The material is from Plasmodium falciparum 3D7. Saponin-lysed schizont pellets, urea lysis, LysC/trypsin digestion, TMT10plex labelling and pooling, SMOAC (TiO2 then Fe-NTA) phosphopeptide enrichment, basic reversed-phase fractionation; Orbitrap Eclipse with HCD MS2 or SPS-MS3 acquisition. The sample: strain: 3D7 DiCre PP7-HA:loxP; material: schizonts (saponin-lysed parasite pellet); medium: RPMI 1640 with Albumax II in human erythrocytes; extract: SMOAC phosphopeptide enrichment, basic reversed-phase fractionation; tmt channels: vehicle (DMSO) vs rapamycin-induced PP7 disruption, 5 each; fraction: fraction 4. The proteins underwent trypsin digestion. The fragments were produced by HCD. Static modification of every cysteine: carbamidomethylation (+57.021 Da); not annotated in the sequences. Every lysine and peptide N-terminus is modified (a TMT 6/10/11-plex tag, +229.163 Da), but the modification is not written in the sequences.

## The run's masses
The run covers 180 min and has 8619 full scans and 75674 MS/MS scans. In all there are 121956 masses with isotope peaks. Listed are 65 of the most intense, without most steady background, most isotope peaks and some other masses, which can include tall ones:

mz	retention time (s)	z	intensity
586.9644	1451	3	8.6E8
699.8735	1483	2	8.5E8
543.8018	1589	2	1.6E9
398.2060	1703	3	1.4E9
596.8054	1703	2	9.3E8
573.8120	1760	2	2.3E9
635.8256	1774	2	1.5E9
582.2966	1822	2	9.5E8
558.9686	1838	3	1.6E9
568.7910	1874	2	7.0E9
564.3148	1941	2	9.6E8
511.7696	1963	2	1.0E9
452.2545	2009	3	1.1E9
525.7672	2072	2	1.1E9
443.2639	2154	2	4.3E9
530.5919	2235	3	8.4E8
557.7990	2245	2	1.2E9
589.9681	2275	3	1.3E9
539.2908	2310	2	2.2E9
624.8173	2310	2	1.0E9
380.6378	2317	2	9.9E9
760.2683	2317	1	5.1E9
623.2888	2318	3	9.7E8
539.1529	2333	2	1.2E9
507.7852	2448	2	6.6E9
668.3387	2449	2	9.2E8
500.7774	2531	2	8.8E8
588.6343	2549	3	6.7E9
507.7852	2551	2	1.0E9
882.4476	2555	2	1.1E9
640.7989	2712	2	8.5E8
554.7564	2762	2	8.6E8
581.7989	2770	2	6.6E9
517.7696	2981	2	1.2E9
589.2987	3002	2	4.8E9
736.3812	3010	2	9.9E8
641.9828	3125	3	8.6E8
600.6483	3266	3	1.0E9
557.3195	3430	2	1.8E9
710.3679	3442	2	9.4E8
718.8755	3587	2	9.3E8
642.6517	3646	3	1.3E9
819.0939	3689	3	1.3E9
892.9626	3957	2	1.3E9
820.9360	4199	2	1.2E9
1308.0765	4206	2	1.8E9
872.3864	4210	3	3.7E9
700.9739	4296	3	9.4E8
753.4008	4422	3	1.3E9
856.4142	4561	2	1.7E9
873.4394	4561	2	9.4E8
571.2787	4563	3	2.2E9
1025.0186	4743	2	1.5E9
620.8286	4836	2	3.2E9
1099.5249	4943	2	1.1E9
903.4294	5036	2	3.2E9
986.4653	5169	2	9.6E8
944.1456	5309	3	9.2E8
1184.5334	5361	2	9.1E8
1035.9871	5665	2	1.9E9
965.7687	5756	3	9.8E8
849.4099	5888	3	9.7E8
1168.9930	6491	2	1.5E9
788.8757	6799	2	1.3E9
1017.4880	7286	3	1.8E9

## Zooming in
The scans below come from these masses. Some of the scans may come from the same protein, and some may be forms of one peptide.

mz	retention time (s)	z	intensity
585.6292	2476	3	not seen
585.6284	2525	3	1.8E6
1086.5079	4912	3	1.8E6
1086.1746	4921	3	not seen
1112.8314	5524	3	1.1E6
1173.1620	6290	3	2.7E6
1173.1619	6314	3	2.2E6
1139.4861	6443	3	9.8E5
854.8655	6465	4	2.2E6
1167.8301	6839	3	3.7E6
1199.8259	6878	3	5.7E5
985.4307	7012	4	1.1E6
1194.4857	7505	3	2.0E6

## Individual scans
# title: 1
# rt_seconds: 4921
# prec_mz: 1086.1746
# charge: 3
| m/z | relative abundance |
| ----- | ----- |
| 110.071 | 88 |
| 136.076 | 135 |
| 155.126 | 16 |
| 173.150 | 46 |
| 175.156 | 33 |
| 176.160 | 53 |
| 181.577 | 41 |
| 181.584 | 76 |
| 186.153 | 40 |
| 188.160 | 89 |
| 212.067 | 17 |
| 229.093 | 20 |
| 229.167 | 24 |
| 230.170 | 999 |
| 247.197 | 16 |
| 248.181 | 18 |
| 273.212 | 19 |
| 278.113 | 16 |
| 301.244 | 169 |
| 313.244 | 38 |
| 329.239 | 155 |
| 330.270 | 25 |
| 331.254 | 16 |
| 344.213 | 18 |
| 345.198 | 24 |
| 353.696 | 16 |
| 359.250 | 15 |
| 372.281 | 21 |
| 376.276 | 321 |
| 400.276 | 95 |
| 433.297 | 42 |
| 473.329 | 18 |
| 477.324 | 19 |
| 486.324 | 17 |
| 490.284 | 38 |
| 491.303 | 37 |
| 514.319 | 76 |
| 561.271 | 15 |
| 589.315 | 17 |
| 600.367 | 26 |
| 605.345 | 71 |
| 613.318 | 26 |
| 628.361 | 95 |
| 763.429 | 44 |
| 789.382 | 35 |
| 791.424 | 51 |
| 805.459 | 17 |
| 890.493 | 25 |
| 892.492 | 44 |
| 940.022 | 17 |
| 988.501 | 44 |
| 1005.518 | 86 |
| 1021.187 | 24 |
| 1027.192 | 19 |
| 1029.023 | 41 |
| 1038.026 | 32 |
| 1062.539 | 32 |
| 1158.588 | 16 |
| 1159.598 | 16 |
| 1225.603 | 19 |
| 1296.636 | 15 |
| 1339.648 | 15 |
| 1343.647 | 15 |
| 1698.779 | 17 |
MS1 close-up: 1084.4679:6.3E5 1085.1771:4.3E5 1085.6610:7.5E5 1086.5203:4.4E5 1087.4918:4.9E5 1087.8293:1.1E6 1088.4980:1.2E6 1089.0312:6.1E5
Leading candidate: VANNYVDGYNVGRIS(ph)S(ph)HESSINDK, confident
Ion assignments:
376.28: y1
491.30: y2
605.35: y3
805.46: y5
892.49: y6
1158.59: y8
329.24: b1
400.28: b2
514.32: b3
628.36: b4
791.42: b5
890.49: b6
1005.52: b7
1062.54: b8
1225.60: b9
1339.65: b10
359.25: y1-NH3
988.50: b7-NH3
301.24: a1
372.28: a2
486.32: a3
600.37: a4
763.43: a5
229.09: NN internal
278.11: NY internal
110.07: imm. H
136.08: imm. Y
230.17: cleaved tag
1159.60: y8 13C

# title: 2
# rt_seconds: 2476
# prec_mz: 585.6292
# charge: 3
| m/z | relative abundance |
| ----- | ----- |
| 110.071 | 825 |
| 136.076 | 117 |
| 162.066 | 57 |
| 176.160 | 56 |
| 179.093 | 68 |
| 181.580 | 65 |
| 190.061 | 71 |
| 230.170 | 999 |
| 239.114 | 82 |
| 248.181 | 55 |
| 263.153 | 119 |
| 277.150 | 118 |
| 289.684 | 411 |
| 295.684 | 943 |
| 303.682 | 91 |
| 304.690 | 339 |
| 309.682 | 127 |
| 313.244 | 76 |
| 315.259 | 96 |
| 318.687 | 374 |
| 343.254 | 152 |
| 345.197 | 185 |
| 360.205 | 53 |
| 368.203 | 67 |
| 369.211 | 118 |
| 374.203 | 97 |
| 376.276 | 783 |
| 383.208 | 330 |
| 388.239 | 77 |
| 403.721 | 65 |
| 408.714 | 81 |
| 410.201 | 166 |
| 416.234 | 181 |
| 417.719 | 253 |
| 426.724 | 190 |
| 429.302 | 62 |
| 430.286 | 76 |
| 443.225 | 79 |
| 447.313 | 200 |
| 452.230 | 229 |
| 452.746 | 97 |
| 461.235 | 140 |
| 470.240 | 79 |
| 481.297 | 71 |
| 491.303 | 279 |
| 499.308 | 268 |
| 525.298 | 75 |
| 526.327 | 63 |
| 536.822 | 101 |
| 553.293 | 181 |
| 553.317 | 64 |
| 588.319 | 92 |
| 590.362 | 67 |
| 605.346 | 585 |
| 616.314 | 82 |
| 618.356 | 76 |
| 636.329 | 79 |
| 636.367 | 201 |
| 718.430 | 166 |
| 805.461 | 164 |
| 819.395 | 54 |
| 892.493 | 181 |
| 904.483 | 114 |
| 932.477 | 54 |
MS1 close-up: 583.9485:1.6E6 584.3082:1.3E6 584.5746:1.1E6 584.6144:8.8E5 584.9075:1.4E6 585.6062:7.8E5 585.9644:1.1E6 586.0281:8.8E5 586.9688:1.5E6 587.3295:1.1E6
Against scan 1, this peptide measures about 1501.64 Da lighter. The peaks in common include that scan's y1, y2, y3, y5 and y6.
Leading candidate: ISS(ph)HESSINDK, confident
Ion assignments:
376.28: y1
491.30: y2
605.35: y3
718.43: y4
805.46: y5
892.49: y6
343.25: b1
430.29: b2
588.32: y3-NH3
499.31: b3-H3PO4
636.37: b4-H3PO4
318.69: b4-H3PO4(2+)
383.21: b5-H3PO4(2+)
426.72: b6-H3PO4(2+)
470.24: b7-H3PO4(2+)
315.26: a1
110.07: imm. H
230.17: cleaved tag

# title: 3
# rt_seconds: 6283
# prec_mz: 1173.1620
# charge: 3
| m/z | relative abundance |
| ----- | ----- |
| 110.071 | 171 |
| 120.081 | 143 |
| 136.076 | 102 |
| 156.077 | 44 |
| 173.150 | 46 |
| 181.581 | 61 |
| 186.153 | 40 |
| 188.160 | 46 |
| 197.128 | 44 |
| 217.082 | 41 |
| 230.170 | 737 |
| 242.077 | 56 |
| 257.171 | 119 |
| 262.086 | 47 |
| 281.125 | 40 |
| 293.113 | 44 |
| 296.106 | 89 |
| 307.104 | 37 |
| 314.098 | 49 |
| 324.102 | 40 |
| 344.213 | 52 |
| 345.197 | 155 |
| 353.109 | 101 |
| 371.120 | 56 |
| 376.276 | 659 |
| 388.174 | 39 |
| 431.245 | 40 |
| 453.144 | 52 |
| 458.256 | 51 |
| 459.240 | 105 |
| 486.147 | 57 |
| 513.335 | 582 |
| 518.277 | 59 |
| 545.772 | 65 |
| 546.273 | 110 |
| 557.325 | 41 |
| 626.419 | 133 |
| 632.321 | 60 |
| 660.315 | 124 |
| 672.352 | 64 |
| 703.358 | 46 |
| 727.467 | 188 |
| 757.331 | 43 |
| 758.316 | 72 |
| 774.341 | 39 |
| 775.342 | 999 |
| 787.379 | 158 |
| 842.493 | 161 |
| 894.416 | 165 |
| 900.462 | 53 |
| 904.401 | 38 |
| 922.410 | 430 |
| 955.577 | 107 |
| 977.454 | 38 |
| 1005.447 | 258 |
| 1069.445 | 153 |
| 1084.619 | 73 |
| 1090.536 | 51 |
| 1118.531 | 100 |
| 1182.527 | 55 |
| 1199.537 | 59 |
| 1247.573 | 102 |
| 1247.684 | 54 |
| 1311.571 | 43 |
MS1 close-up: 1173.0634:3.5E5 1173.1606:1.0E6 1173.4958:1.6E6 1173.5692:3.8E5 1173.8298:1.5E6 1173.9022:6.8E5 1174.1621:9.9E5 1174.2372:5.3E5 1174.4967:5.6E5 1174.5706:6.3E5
Leading candidate: DNSNDFM(ox)LEGS(ph)DEDDTCYELDTLHK, likely; alternatively DNSNDFM(ox)LEGSDEDDT(ph)CYELDTLHK, unlikely
The doubt is over which residue is modified.
Ion assignments (top candidate):
376.28: y1
513.34: y2
257.17: y2(2+)
626.42: y3
727.47: y4
842.49: y5
955.58: y6
1084.62: y7
1247.68: y8
345.20: b1
459.24: b2
546.27: b3
660.32: b4
775.34: b5
922.41: b6
1069.45: b7
1182.53: b8
1311.57: b9
757.33: b5-H2O
758.32: b5-NH3
904.40: b6-H2O
1005.45: b7-CH4SO
1118.53: b8-CH4SO
1247.57: b9-CH4SO
431.25: a2
518.28: a3
632.32: a4
894.42: a6
217.08: DT internal
262.09: TC internal
293.11: YE internal
296.11: CY-CO internal
324.10: CY internal
453.14: CYE internal
110.07: imm. H
120.08: imm. F
136.08: imm. Y
230.17: cleaved tag

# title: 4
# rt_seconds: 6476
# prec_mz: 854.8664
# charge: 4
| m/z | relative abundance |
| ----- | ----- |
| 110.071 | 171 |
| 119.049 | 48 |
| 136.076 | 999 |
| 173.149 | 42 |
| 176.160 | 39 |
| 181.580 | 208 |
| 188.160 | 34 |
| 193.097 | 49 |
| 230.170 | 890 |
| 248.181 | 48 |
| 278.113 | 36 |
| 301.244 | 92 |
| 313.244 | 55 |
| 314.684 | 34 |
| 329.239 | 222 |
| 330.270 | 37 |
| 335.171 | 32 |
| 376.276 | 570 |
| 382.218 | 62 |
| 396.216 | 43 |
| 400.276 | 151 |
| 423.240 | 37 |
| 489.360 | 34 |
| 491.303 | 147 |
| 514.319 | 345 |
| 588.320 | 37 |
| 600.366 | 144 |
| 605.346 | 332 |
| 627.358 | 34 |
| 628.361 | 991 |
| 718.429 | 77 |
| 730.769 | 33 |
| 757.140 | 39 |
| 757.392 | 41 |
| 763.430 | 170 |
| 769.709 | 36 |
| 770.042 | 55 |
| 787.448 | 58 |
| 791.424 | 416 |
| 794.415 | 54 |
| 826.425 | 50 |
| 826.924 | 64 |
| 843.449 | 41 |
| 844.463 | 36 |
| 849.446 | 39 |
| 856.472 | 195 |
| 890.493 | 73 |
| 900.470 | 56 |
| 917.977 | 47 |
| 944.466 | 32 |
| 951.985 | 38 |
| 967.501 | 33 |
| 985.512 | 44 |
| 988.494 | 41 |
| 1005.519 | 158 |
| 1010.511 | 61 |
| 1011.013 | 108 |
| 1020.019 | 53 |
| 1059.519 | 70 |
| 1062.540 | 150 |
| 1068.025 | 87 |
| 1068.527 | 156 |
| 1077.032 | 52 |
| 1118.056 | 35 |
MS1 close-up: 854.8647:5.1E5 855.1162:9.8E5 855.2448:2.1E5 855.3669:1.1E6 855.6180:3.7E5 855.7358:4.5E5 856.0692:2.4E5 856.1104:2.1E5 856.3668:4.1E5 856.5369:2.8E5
Relative to scan 1, this peptide measures about 159.93 Da heavier. Shared peaks include scan 1's b4, b5, b6, b7, b8, y1, y2 and y3.
Leading candidate: VANNYVDGYNVGRIS(ph)S(ph)HES(ph)S(ph)INDK, likely
Ion assignments:
376.28: y1
491.30: y2
605.35: y3
718.43: y4
329.24: b1
400.28: b2
514.32: b3
628.36: b4
791.42: b5
890.49: b6
1005.52: b7
1062.54: b8
826.43: b13(2+)
588.32: y3-NH3
787.45: y5-H3PO4
988.49: b7-NH3
301.24: a1
600.37: a4
763.43: a5
278.11: NY internal
110.07: imm. H
136.08: imm. Y
230.17: cleaved tag
826.92: b13(2+) 13C

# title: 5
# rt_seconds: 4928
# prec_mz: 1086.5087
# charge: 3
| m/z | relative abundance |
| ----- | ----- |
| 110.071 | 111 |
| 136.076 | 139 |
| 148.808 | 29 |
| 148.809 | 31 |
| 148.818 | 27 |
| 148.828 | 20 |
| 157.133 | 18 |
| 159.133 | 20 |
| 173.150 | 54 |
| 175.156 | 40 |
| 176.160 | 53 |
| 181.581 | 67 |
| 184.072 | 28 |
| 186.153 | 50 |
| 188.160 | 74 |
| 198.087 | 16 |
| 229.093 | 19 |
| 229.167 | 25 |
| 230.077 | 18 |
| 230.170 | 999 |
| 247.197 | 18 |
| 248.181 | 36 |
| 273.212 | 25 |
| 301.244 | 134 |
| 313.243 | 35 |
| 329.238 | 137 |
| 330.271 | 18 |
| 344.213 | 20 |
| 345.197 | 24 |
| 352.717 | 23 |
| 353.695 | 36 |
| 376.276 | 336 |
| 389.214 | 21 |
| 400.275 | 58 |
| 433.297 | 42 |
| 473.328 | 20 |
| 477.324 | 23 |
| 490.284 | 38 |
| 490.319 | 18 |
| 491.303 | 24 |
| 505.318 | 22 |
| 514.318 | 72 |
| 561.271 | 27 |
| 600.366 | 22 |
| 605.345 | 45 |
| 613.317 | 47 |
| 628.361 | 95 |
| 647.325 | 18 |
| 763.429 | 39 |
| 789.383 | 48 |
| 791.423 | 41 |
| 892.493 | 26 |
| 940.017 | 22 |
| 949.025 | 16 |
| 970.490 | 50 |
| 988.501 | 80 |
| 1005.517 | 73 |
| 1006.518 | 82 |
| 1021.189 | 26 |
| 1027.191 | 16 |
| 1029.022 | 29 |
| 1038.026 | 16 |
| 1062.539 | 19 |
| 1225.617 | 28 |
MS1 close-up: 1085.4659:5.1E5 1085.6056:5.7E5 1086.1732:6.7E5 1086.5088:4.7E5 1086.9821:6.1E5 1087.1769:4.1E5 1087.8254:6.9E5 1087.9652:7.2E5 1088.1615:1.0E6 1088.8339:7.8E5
Leading candidate: VANNYVDGYNVGRIS(ph)S(ph)HESSINDK with an M+1 precursor, likely; alternatively VANNYVDGY(ph)NVGRISS(ph)HESSINDK with an M+1 precursor, unlikely; alternatively VANNYVDGY(ph)NVGRIS(ph)SHESSINDK with an M+1 precursor, unlikely
The doubt is over which residue is modified.
Ion assignments (top candidate):
376.28: y1
491.30: y2
605.35: y3
892.49: y6
329.24: b1
400.28: b2
514.32: b3
628.36: b4
791.42: b5
1005.52: b7
1062.54: b8
988.50: b7-NH3
301.24: a1
600.37: a4
763.43: a5
110.07: imm. H
136.08: imm. Y
230.17: cleaved tag
1006.52: b7 13C

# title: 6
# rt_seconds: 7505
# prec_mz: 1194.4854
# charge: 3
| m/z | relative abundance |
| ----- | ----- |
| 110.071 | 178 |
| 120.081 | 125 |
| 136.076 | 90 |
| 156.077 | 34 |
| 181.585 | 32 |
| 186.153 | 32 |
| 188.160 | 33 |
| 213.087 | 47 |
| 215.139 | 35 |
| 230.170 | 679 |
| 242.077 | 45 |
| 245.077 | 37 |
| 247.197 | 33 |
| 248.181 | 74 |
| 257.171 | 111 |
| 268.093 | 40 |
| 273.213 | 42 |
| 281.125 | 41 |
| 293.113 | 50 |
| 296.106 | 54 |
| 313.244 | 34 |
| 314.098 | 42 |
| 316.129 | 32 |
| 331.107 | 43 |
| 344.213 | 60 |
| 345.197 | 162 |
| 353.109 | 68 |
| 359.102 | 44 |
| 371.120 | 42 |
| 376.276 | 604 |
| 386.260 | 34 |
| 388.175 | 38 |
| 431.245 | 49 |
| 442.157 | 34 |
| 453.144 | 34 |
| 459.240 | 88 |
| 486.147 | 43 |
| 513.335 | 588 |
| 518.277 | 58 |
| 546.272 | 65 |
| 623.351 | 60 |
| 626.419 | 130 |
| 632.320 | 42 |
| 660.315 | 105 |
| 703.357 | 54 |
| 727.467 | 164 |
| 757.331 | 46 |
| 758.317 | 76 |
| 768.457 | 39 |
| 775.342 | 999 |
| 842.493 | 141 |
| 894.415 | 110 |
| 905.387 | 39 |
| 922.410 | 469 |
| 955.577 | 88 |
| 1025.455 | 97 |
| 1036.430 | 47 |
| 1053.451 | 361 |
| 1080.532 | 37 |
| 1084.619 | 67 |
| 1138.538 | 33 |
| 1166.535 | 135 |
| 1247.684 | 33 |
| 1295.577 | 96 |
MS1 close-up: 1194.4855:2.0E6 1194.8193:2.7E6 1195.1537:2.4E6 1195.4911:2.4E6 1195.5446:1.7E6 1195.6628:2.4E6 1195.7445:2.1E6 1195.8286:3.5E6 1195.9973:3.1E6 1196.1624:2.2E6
Leading candidate: DNSNDFMLEGS(ph)DEDDT(ph)CYELDTLHK, probable; alternatively DNSNDFMLEGS(ph)DEDDTCY(ph)ELDTLHK, unlikely
The doubt is over which residue is modified.
Ion assignments (top candidate):
376.28: y1
513.34: y2
257.17: y2(2+)
626.42: y3
727.47: y4
842.49: y5
955.58: y6
1084.62: y7
1247.68: y8
345.20: b1
459.24: b2
546.27: b3
660.32: b4
775.34: b5
922.41: b6
1053.45: b7
1166.54: b8
1295.58: b9
757.33: b5-H2O
758.32: b5-NH3
905.39: b6-NH3
1036.43: b7-NH3
431.25: a2
518.28: a3
632.32: a4
894.42: a6
1025.46: a7
1138.54: a8
215.14: TL internal
245.08: DE internal
293.11: YE internal
453.14: CYE internal
110.07: imm. H
120.08: imm. F
136.08: imm. Y
230.17: cleaved tag

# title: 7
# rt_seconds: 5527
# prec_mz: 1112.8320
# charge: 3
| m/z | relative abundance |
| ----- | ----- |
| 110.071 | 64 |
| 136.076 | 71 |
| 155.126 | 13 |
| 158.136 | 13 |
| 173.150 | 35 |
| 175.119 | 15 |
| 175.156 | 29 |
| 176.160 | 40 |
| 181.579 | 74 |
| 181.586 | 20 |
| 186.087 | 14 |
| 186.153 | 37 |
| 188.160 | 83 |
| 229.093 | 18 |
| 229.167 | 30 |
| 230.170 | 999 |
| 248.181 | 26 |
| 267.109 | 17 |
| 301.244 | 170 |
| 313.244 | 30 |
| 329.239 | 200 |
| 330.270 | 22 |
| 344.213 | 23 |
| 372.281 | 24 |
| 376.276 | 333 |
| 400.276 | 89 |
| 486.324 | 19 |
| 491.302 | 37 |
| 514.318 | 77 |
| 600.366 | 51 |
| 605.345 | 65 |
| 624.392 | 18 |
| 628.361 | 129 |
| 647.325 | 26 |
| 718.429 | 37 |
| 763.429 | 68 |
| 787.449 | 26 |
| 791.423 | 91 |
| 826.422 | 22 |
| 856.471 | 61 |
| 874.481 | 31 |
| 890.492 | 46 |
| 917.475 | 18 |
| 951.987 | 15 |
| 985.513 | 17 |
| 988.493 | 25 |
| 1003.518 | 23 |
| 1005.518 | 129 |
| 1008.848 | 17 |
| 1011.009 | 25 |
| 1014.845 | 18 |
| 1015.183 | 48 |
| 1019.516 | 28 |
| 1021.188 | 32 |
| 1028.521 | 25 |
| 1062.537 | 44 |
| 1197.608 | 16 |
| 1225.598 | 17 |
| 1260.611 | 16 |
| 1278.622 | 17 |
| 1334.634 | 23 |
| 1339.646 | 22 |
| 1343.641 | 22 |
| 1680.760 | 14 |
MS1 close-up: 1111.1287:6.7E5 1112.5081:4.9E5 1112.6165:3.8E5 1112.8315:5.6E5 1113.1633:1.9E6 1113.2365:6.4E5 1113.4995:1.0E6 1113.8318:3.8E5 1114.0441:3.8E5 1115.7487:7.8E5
Against scan 1, the neutral mass is about 79.97 Da heavier. Shared peaks include scan 1's b6, b7, b8, b9, b10, y1, y2 and y3.
Leading candidate: VANNYVDGYNVGRIS(ph)S(ph)HESS(ph)INDK, likely; alternatively VANNYVDGYNVGRIS(ph)S(ph)HES(ph)SINDK, unlikely
The doubt is over which residue is modified.
Ion assignments (top candidate):
376.28: y1
491.30: y2
605.35: y3
718.43: y4
329.24: b1
400.28: b2
514.32: b3
628.36: b4
791.42: b5
890.49: b6
1005.52: b7
1062.54: b8
1225.60: b9
1339.65: b10
826.42: b13(2+)
787.45: y5-H3PO4
874.48: y6-H3PO4
1003.52: y7-H3PO4
988.49: b7-NH3
917.48: b15-H3PO4(2+)
301.24: a1
372.28: a2
486.32: a3
600.37: a4
763.43: a5
1197.61: a9
186.09: AN internal
229.09: NN internal
267.11: HE internal
110.07: imm. H
136.08: imm. Y
230.17: cleaved tag

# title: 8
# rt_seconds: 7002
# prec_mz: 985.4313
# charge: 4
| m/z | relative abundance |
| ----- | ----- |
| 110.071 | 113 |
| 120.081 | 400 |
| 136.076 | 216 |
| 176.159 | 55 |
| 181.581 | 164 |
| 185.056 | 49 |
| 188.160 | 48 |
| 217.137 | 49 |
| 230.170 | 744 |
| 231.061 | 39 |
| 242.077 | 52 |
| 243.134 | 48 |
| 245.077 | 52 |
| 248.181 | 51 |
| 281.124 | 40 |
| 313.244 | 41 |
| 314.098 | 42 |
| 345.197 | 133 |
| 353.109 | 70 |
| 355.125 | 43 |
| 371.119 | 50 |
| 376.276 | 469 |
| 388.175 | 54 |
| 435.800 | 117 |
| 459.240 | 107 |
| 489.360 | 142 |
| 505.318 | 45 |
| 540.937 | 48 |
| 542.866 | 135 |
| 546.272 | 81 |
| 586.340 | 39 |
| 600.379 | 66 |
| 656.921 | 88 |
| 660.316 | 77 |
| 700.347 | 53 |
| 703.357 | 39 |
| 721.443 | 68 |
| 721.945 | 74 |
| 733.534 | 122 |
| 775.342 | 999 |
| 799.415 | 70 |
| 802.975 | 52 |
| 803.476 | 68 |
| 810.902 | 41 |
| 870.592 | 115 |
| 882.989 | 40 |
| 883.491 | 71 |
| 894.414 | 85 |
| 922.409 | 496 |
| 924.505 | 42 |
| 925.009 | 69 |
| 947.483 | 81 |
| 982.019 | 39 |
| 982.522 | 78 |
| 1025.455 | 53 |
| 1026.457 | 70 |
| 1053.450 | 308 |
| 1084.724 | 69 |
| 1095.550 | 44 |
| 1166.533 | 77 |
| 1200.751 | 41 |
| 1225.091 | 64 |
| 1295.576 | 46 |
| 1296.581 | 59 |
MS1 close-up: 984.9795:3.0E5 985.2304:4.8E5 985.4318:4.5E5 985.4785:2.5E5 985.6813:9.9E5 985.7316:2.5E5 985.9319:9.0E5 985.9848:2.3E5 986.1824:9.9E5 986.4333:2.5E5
Compared with scan 6, the neutral mass is about 357.26 Da heavier. Recurring here: that scan's b3, b4, b5, b6, b7, b8, b9 and y1. Shifted by that mass, divided by the ion's charge: scan 6's y2 to 870.59 (y3 here), y2(2+) to 435.80 (y3(2+) here), y4 to 1084.72 (y5 here).
Leading candidate: DNSNDFMLEGS(ph)DEDDT(ph)CYELDTLHKK, confident
Ion assignments:
376.28: y1
733.53: y2
870.59: y3
435.80: y3(2+)
1084.72: y5
542.87: y5(2+)
600.38: y6(2+)
656.92: y7(2+)
721.44: y8(2+)
802.98: y9(2+)
882.99: y10(2+)
345.20: b1
459.24: b2
546.27: b3
660.32: b4
775.34: b5
922.41: b6
1053.45: b7
1166.53: b8
1295.58: b9
924.51: y11-H3PO4(2+)
982.02: y12-H3PO4(2+)
894.41: a6
1025.46: a7
231.06: DD internal
243.13: LE internal
245.08: DE internal
110.07: imm. H
120.08: imm. F
136.08: imm. Y
230.17: cleaved tag
721.95: y8(2+) 13C
803.48: y9(2+) 13C
883.49: y10(2+) 13C
925.01: y11-H3PO4(2+) 13C
982.52: y12-H3PO4(2+) 13C
1296.58: b9 13C

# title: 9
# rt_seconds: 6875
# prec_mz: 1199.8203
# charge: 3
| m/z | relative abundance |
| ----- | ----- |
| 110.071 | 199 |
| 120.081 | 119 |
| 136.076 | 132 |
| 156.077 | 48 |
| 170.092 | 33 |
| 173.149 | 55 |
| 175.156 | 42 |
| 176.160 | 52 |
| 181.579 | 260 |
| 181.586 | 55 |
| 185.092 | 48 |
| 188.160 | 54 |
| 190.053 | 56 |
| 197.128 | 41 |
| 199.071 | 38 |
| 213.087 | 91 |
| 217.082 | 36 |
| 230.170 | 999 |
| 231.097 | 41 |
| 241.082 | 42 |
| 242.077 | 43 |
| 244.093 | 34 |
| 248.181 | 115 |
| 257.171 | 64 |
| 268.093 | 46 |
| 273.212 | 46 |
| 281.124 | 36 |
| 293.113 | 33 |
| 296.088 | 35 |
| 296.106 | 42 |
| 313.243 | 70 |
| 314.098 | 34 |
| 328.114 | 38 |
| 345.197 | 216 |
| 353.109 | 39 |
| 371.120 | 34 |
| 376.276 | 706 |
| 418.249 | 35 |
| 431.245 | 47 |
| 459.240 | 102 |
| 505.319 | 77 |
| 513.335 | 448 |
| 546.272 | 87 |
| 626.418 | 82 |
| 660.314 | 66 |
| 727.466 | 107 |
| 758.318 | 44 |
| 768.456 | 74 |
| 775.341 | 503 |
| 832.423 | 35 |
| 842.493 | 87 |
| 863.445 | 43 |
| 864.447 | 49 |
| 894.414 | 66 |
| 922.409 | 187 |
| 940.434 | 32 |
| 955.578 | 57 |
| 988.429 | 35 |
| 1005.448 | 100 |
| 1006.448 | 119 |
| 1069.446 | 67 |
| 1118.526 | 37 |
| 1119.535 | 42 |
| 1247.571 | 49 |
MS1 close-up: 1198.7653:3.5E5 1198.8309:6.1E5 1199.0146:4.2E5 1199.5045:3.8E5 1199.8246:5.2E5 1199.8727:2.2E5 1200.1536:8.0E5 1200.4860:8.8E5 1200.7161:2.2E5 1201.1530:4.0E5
Leading candidate: DNSNDFM(ox)LEGS(ph)DEDDTCY(ph)ELDTLHK, possible; alternatively DNSNDFM(ox)LEGS(ph)DEDDT(ph)CYELDTLHK, unlikely; alternatively DNSNDFM(ox)LEGSDEDDT(ph)CY(ph)ELDTLHK, unlikely
The doubt is over which residue is modified.
Ion assignments (top candidate):
376.28: y1
513.34: y2
257.17: y2(2+)
626.42: y3
727.47: y4
842.49: y5
955.58: y6
345.20: b1
459.24: b2
546.27: b3
660.31: b4
775.34: b5
922.41: b6
1069.45: b7
758.32: b5-NH3
1005.45: b7-CH4SO
1118.53: b8-CH4SO
1247.57: b9-CH4SO
431.25: a2
894.41: a6
199.07: DT-H2O internal
217.08: DT internal
110.07: imm. H
120.08: imm. F
136.08: imm. Y
230.17: cleaved tag
1006.45: b7-CH4SO 13C
1119.54: b8-CH4SO 13C

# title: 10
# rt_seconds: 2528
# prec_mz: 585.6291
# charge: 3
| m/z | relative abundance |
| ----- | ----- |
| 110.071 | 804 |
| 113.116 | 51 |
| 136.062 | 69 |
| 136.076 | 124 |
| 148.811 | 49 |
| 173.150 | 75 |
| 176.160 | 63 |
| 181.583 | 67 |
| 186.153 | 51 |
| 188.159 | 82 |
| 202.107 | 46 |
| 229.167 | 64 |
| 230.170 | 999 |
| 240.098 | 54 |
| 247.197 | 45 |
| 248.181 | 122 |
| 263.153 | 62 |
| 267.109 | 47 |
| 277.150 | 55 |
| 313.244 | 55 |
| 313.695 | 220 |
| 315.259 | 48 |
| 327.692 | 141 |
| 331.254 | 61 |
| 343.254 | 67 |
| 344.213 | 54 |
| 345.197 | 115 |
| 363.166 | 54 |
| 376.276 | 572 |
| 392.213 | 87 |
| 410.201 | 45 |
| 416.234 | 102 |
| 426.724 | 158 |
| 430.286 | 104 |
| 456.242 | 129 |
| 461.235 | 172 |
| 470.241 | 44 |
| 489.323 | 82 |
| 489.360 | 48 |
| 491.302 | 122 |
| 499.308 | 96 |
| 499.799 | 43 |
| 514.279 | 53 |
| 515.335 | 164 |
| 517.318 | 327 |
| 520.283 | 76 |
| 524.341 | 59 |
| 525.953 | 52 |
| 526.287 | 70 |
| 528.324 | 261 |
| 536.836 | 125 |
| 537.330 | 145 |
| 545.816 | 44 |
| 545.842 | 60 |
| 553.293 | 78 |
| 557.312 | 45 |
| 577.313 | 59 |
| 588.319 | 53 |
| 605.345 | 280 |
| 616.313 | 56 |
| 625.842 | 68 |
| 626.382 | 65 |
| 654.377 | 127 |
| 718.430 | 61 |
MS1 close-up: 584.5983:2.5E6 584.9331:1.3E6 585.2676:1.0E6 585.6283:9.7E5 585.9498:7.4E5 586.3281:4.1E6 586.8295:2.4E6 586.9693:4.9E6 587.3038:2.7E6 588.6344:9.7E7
Same precursor as scan 2. A modification may sit on another residue here, which would move the fragments between the two sites. The peaks in common include scan 2's b1, b2, y1, y2, y3 and y4.
Leading candidate: ISSHES(ph)SINDK, probable; alternatively ISSHESS(ph)INDK, unlikely
The doubt is over which residue is modified.
Ion assignments (top candidate):
376.28: y1
491.30: y2
605.35: y3
718.43: y4
343.25: b1
430.29: b2
517.32: b3
654.38: b4
327.69: b4(2+)
392.21: b5(2+)
588.32: y3-NH3
499.31: b3-H2O
426.72: b6-H3PO4(2+)
470.24: b7-H3PO4(2+)
315.26: a1
489.32: a3
626.38: a4
267.11: HE internal
110.07: imm. H
230.17: cleaved tag

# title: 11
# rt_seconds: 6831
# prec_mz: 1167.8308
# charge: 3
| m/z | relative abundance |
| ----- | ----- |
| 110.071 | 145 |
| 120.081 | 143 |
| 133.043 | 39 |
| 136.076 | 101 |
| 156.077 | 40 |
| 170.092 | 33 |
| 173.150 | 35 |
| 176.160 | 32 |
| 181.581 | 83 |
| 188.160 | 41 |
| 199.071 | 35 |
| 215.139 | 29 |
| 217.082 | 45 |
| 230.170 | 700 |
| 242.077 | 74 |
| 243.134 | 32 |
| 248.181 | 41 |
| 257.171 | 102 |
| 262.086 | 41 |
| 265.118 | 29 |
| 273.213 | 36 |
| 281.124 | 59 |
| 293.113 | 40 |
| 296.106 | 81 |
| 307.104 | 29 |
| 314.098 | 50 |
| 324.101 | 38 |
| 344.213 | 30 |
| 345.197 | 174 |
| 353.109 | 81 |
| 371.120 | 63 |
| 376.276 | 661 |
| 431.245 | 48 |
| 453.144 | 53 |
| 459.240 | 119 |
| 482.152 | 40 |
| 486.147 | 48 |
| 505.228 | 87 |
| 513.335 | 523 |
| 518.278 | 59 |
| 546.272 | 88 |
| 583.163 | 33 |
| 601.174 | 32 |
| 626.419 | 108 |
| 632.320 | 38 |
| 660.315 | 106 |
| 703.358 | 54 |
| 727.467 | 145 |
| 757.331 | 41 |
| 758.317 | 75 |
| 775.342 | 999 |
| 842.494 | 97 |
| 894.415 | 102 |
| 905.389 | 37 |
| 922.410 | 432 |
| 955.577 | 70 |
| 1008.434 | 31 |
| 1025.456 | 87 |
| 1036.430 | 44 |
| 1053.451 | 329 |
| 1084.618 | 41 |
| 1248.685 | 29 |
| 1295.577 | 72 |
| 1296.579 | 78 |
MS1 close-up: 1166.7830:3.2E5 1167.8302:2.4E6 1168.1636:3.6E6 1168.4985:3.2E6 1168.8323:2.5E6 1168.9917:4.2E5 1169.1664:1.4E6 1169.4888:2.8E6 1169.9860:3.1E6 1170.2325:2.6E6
Leading candidate: DNSNDFMLEGS(ph)DEDDTCYELDTLHK, possible; alternatively DNSNDFMLEGSDEDDT(ph)CYELDTLHK, unlikely; alternatively DNSNDFMLEGSDEDDTCY(ph)ELDTLHK, unlikely
The doubt is over which residue is modified.
Ion assignments (top candidate):
376.28: y1
513.34: y2
257.17: y2(2+)
626.42: y3
727.47: y4
842.49: y5
955.58: y6
1084.62: y7
345.20: b1
459.24: b2
546.27: b3
660.32: b4
775.34: b5
922.41: b6
1053.45: b7
1295.58: b9
757.33: b5-H2O
758.32: b5-NH3
905.39: b6-NH3
1036.43: b7-NH3
431.25: a2
518.28: a3
632.32: a4
894.42: a6
1025.46: a7
199.07: DT-H2O internal
215.14: TL internal
217.08: DT internal
243.13: LE internal
262.09: TC internal
265.12: YE-CO internal
293.11: YE internal
296.11: CY-CO internal
324.10: CY internal
453.14: CYE internal
110.07: imm. H
120.08: imm. F
133.04: imm. C(cam)
136.08: imm. Y
230.17: cleaved tag
1296.58: b9 13C

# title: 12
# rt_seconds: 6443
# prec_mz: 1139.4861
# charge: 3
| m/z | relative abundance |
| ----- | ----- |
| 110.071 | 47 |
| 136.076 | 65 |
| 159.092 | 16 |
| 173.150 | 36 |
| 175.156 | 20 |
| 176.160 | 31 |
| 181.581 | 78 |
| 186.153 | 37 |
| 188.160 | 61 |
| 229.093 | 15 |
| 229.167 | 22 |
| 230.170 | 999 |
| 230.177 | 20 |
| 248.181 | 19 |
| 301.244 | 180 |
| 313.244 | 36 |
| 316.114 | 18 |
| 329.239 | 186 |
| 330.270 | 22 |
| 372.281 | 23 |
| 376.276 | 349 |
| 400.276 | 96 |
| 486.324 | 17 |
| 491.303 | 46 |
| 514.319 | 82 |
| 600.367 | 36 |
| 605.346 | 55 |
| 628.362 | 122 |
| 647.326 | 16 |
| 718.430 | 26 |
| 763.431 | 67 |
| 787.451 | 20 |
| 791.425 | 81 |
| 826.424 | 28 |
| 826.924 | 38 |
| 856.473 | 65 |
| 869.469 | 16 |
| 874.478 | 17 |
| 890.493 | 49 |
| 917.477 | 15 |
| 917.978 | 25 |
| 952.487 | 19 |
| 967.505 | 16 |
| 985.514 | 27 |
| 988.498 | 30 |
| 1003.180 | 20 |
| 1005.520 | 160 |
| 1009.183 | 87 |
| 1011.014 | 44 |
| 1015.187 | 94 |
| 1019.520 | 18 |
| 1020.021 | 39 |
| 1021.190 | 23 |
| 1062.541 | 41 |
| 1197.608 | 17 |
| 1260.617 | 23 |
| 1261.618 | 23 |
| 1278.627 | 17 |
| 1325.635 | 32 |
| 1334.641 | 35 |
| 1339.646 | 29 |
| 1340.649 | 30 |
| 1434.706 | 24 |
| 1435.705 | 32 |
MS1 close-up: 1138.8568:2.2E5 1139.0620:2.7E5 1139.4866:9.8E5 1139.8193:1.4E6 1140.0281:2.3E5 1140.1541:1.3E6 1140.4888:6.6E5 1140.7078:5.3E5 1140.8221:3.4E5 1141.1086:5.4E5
Compared with scan 1, the neutral mass is about 159.93 Da heavier. The peaks in common include scan 1's b5, b6, b7, b8, b10, y1, y2 and y3.
Leading candidate: VANNYVDGYNVGRIS(ph)S(ph)HES(ph)S(ph)INDK, probable
Ion assignments:
376.28: y1
491.30: y2
605.35: y3
718.43: y4
329.24: b1
400.28: b2
514.32: b3
628.36: b4
791.43: b5
890.49: b6
1005.52: b7
1062.54: b8
1339.65: b10
826.42: b13(2+)
787.45: y5-H3PO4
988.50: b7-NH3
917.48: b15-H3PO4(2+)
301.24: a1
372.28: a2
486.32: a3
600.37: a4
763.43: a5
229.09: NN internal
110.07: imm. H
136.08: imm. Y
230.17: cleaved tag
826.92: b13(2+) 13C
917.98: b15-H3PO4(2+) 13C
1340.65: b10 13C

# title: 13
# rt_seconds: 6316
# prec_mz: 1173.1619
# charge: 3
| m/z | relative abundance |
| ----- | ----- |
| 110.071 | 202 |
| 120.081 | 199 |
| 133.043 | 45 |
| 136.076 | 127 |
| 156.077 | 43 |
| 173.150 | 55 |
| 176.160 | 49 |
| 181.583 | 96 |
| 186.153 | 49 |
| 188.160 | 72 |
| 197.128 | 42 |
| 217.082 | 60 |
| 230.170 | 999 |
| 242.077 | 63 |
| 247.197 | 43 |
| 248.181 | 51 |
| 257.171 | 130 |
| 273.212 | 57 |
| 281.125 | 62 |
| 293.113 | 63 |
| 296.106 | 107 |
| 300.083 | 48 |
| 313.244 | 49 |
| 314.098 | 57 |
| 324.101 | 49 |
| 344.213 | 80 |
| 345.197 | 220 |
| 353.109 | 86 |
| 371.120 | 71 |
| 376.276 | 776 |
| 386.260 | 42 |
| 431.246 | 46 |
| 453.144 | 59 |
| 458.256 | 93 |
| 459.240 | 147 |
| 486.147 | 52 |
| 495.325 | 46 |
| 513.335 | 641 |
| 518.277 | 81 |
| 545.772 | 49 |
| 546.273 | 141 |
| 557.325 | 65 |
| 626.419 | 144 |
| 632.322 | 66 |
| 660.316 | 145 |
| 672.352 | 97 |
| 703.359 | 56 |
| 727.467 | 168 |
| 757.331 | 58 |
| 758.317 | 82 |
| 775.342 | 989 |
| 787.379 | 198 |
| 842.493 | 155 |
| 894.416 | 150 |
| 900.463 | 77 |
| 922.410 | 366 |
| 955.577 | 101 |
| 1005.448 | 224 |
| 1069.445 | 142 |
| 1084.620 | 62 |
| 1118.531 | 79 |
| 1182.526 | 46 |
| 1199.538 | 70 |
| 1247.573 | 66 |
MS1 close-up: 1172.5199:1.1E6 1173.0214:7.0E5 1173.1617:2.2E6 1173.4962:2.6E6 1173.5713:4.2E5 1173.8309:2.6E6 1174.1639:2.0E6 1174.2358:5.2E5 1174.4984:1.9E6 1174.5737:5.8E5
Relative to scan 6, the neutral mass is about 63.97 Da lighter. Shared peaks include that scan's y1, y2, y2(2+), y3, y4, y5, y6 and y7.
Leading candidate: DNSNDFM(ox)LEGS(ph)DEDDTCYELDTLHK, possible; alternatively DNSNDFM(ox)LEGSDEDDT(ph)CYELDTLHK, unlikely; alternatively DNSNDFM(ox)LEGSDEDDTCY(ph)ELDTLHK, unlikely
The doubt is over which residue is modified.
Ion assignments (top candidate):
376.28: y1
513.34: y2
257.17: y2(2+)
626.42: y3
727.47: y4
842.49: y5
955.58: y6
1084.62: y7
345.20: b1
459.24: b2
546.27: b3
660.32: b4
775.34: b5
922.41: b6
1069.45: b7
1182.53: b8
495.33: y2-H2O
757.33: b5-H2O
758.32: b5-NH3
1005.45: b7-CH4SO
1118.53: b8-CH4SO
1247.57: b9-CH4SO
431.25: a2
518.28: a3
632.32: a4
894.42: a6
217.08: DT internal
293.11: YE internal
296.11: CY-CO internal
324.10: CY internal
453.14: CYE internal
110.07: imm. H
120.08: imm. F
133.04: imm. C(cam)
136.08: imm. Y
230.17: cleaved tag

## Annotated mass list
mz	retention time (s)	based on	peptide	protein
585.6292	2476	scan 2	ISS(ph)HESSINDK	ABC transporter I family member 1, putative (O97278)
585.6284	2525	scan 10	ISSHES(ph)SINDK (site uncertain)	ABC transporter I family member 1, putative (O97278)
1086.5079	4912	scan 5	VANNYVDGYNVGRIS(ph)S(ph)HESSINDK with an M+1 precursor (site uncertain)	ABC transporter I family member 1, putative (O97278)
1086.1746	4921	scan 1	VANNYVDGYNVGRIS(ph)S(ph)HESSINDK	ABC transporter I family member 1, putative (O97278)
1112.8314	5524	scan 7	VANNYVDGYNVGRIS(ph)S(ph)HESS(ph)INDK (site uncertain)	ABC transporter I family member 1, putative (O97278)
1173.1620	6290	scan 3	DNSNDFM(ox)LEGS(ph)DEDDTCYELDTLHK (site uncertain)	ABC transporter I family member 1, putative (O97278)
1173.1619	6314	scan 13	DNSNDFM(ox)LEGS(ph)DEDDTCYELDTLHK (site uncertain)	ABC transporter I family member 1, putative (O97278)
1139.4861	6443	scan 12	VANNYVDGYNVGRIS(ph)S(ph)HES(ph)S(ph)INDK	ABC transporter I family member 1, putative (O97278)
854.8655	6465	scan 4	VANNYVDGYNVGRIS(ph)S(ph)HES(ph)S(ph)INDK (uncertain)	ABC transporter I family member 1, putative (O97278), if the peptide is right
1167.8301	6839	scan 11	DNSNDFMLEGS(ph)DEDDTCYELDTLHK (site uncertain)	ABC transporter I family member 1, putative (O97278)
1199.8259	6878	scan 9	DNSNDFM(ox)LEGS(ph)DEDDTCY(ph)ELDTLHK (site uncertain)	ABC transporter I family member 1, putative (O97278)
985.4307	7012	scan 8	DNSNDFMLEGS(ph)DEDDT(ph)CYELDTLHKK	ABC transporter I family member 1, putative (O97278)
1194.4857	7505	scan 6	DNSNDFMLEGS(ph)DEDDT(ph)CYELDTLHK (site uncertain)	ABC transporter I family member 1, putative (O97278)

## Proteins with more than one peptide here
- Scans 1, 2, 3, 5, 6, 7, 8, 9, 10, 11, 12 and 13: 4 peptides of ABC transporter I family member 1, putative (PF3D7_0319700, O97278). These scans cover residues 829-854 and 1270-1293 of its 3133 residues. Scan 4 may belong here too.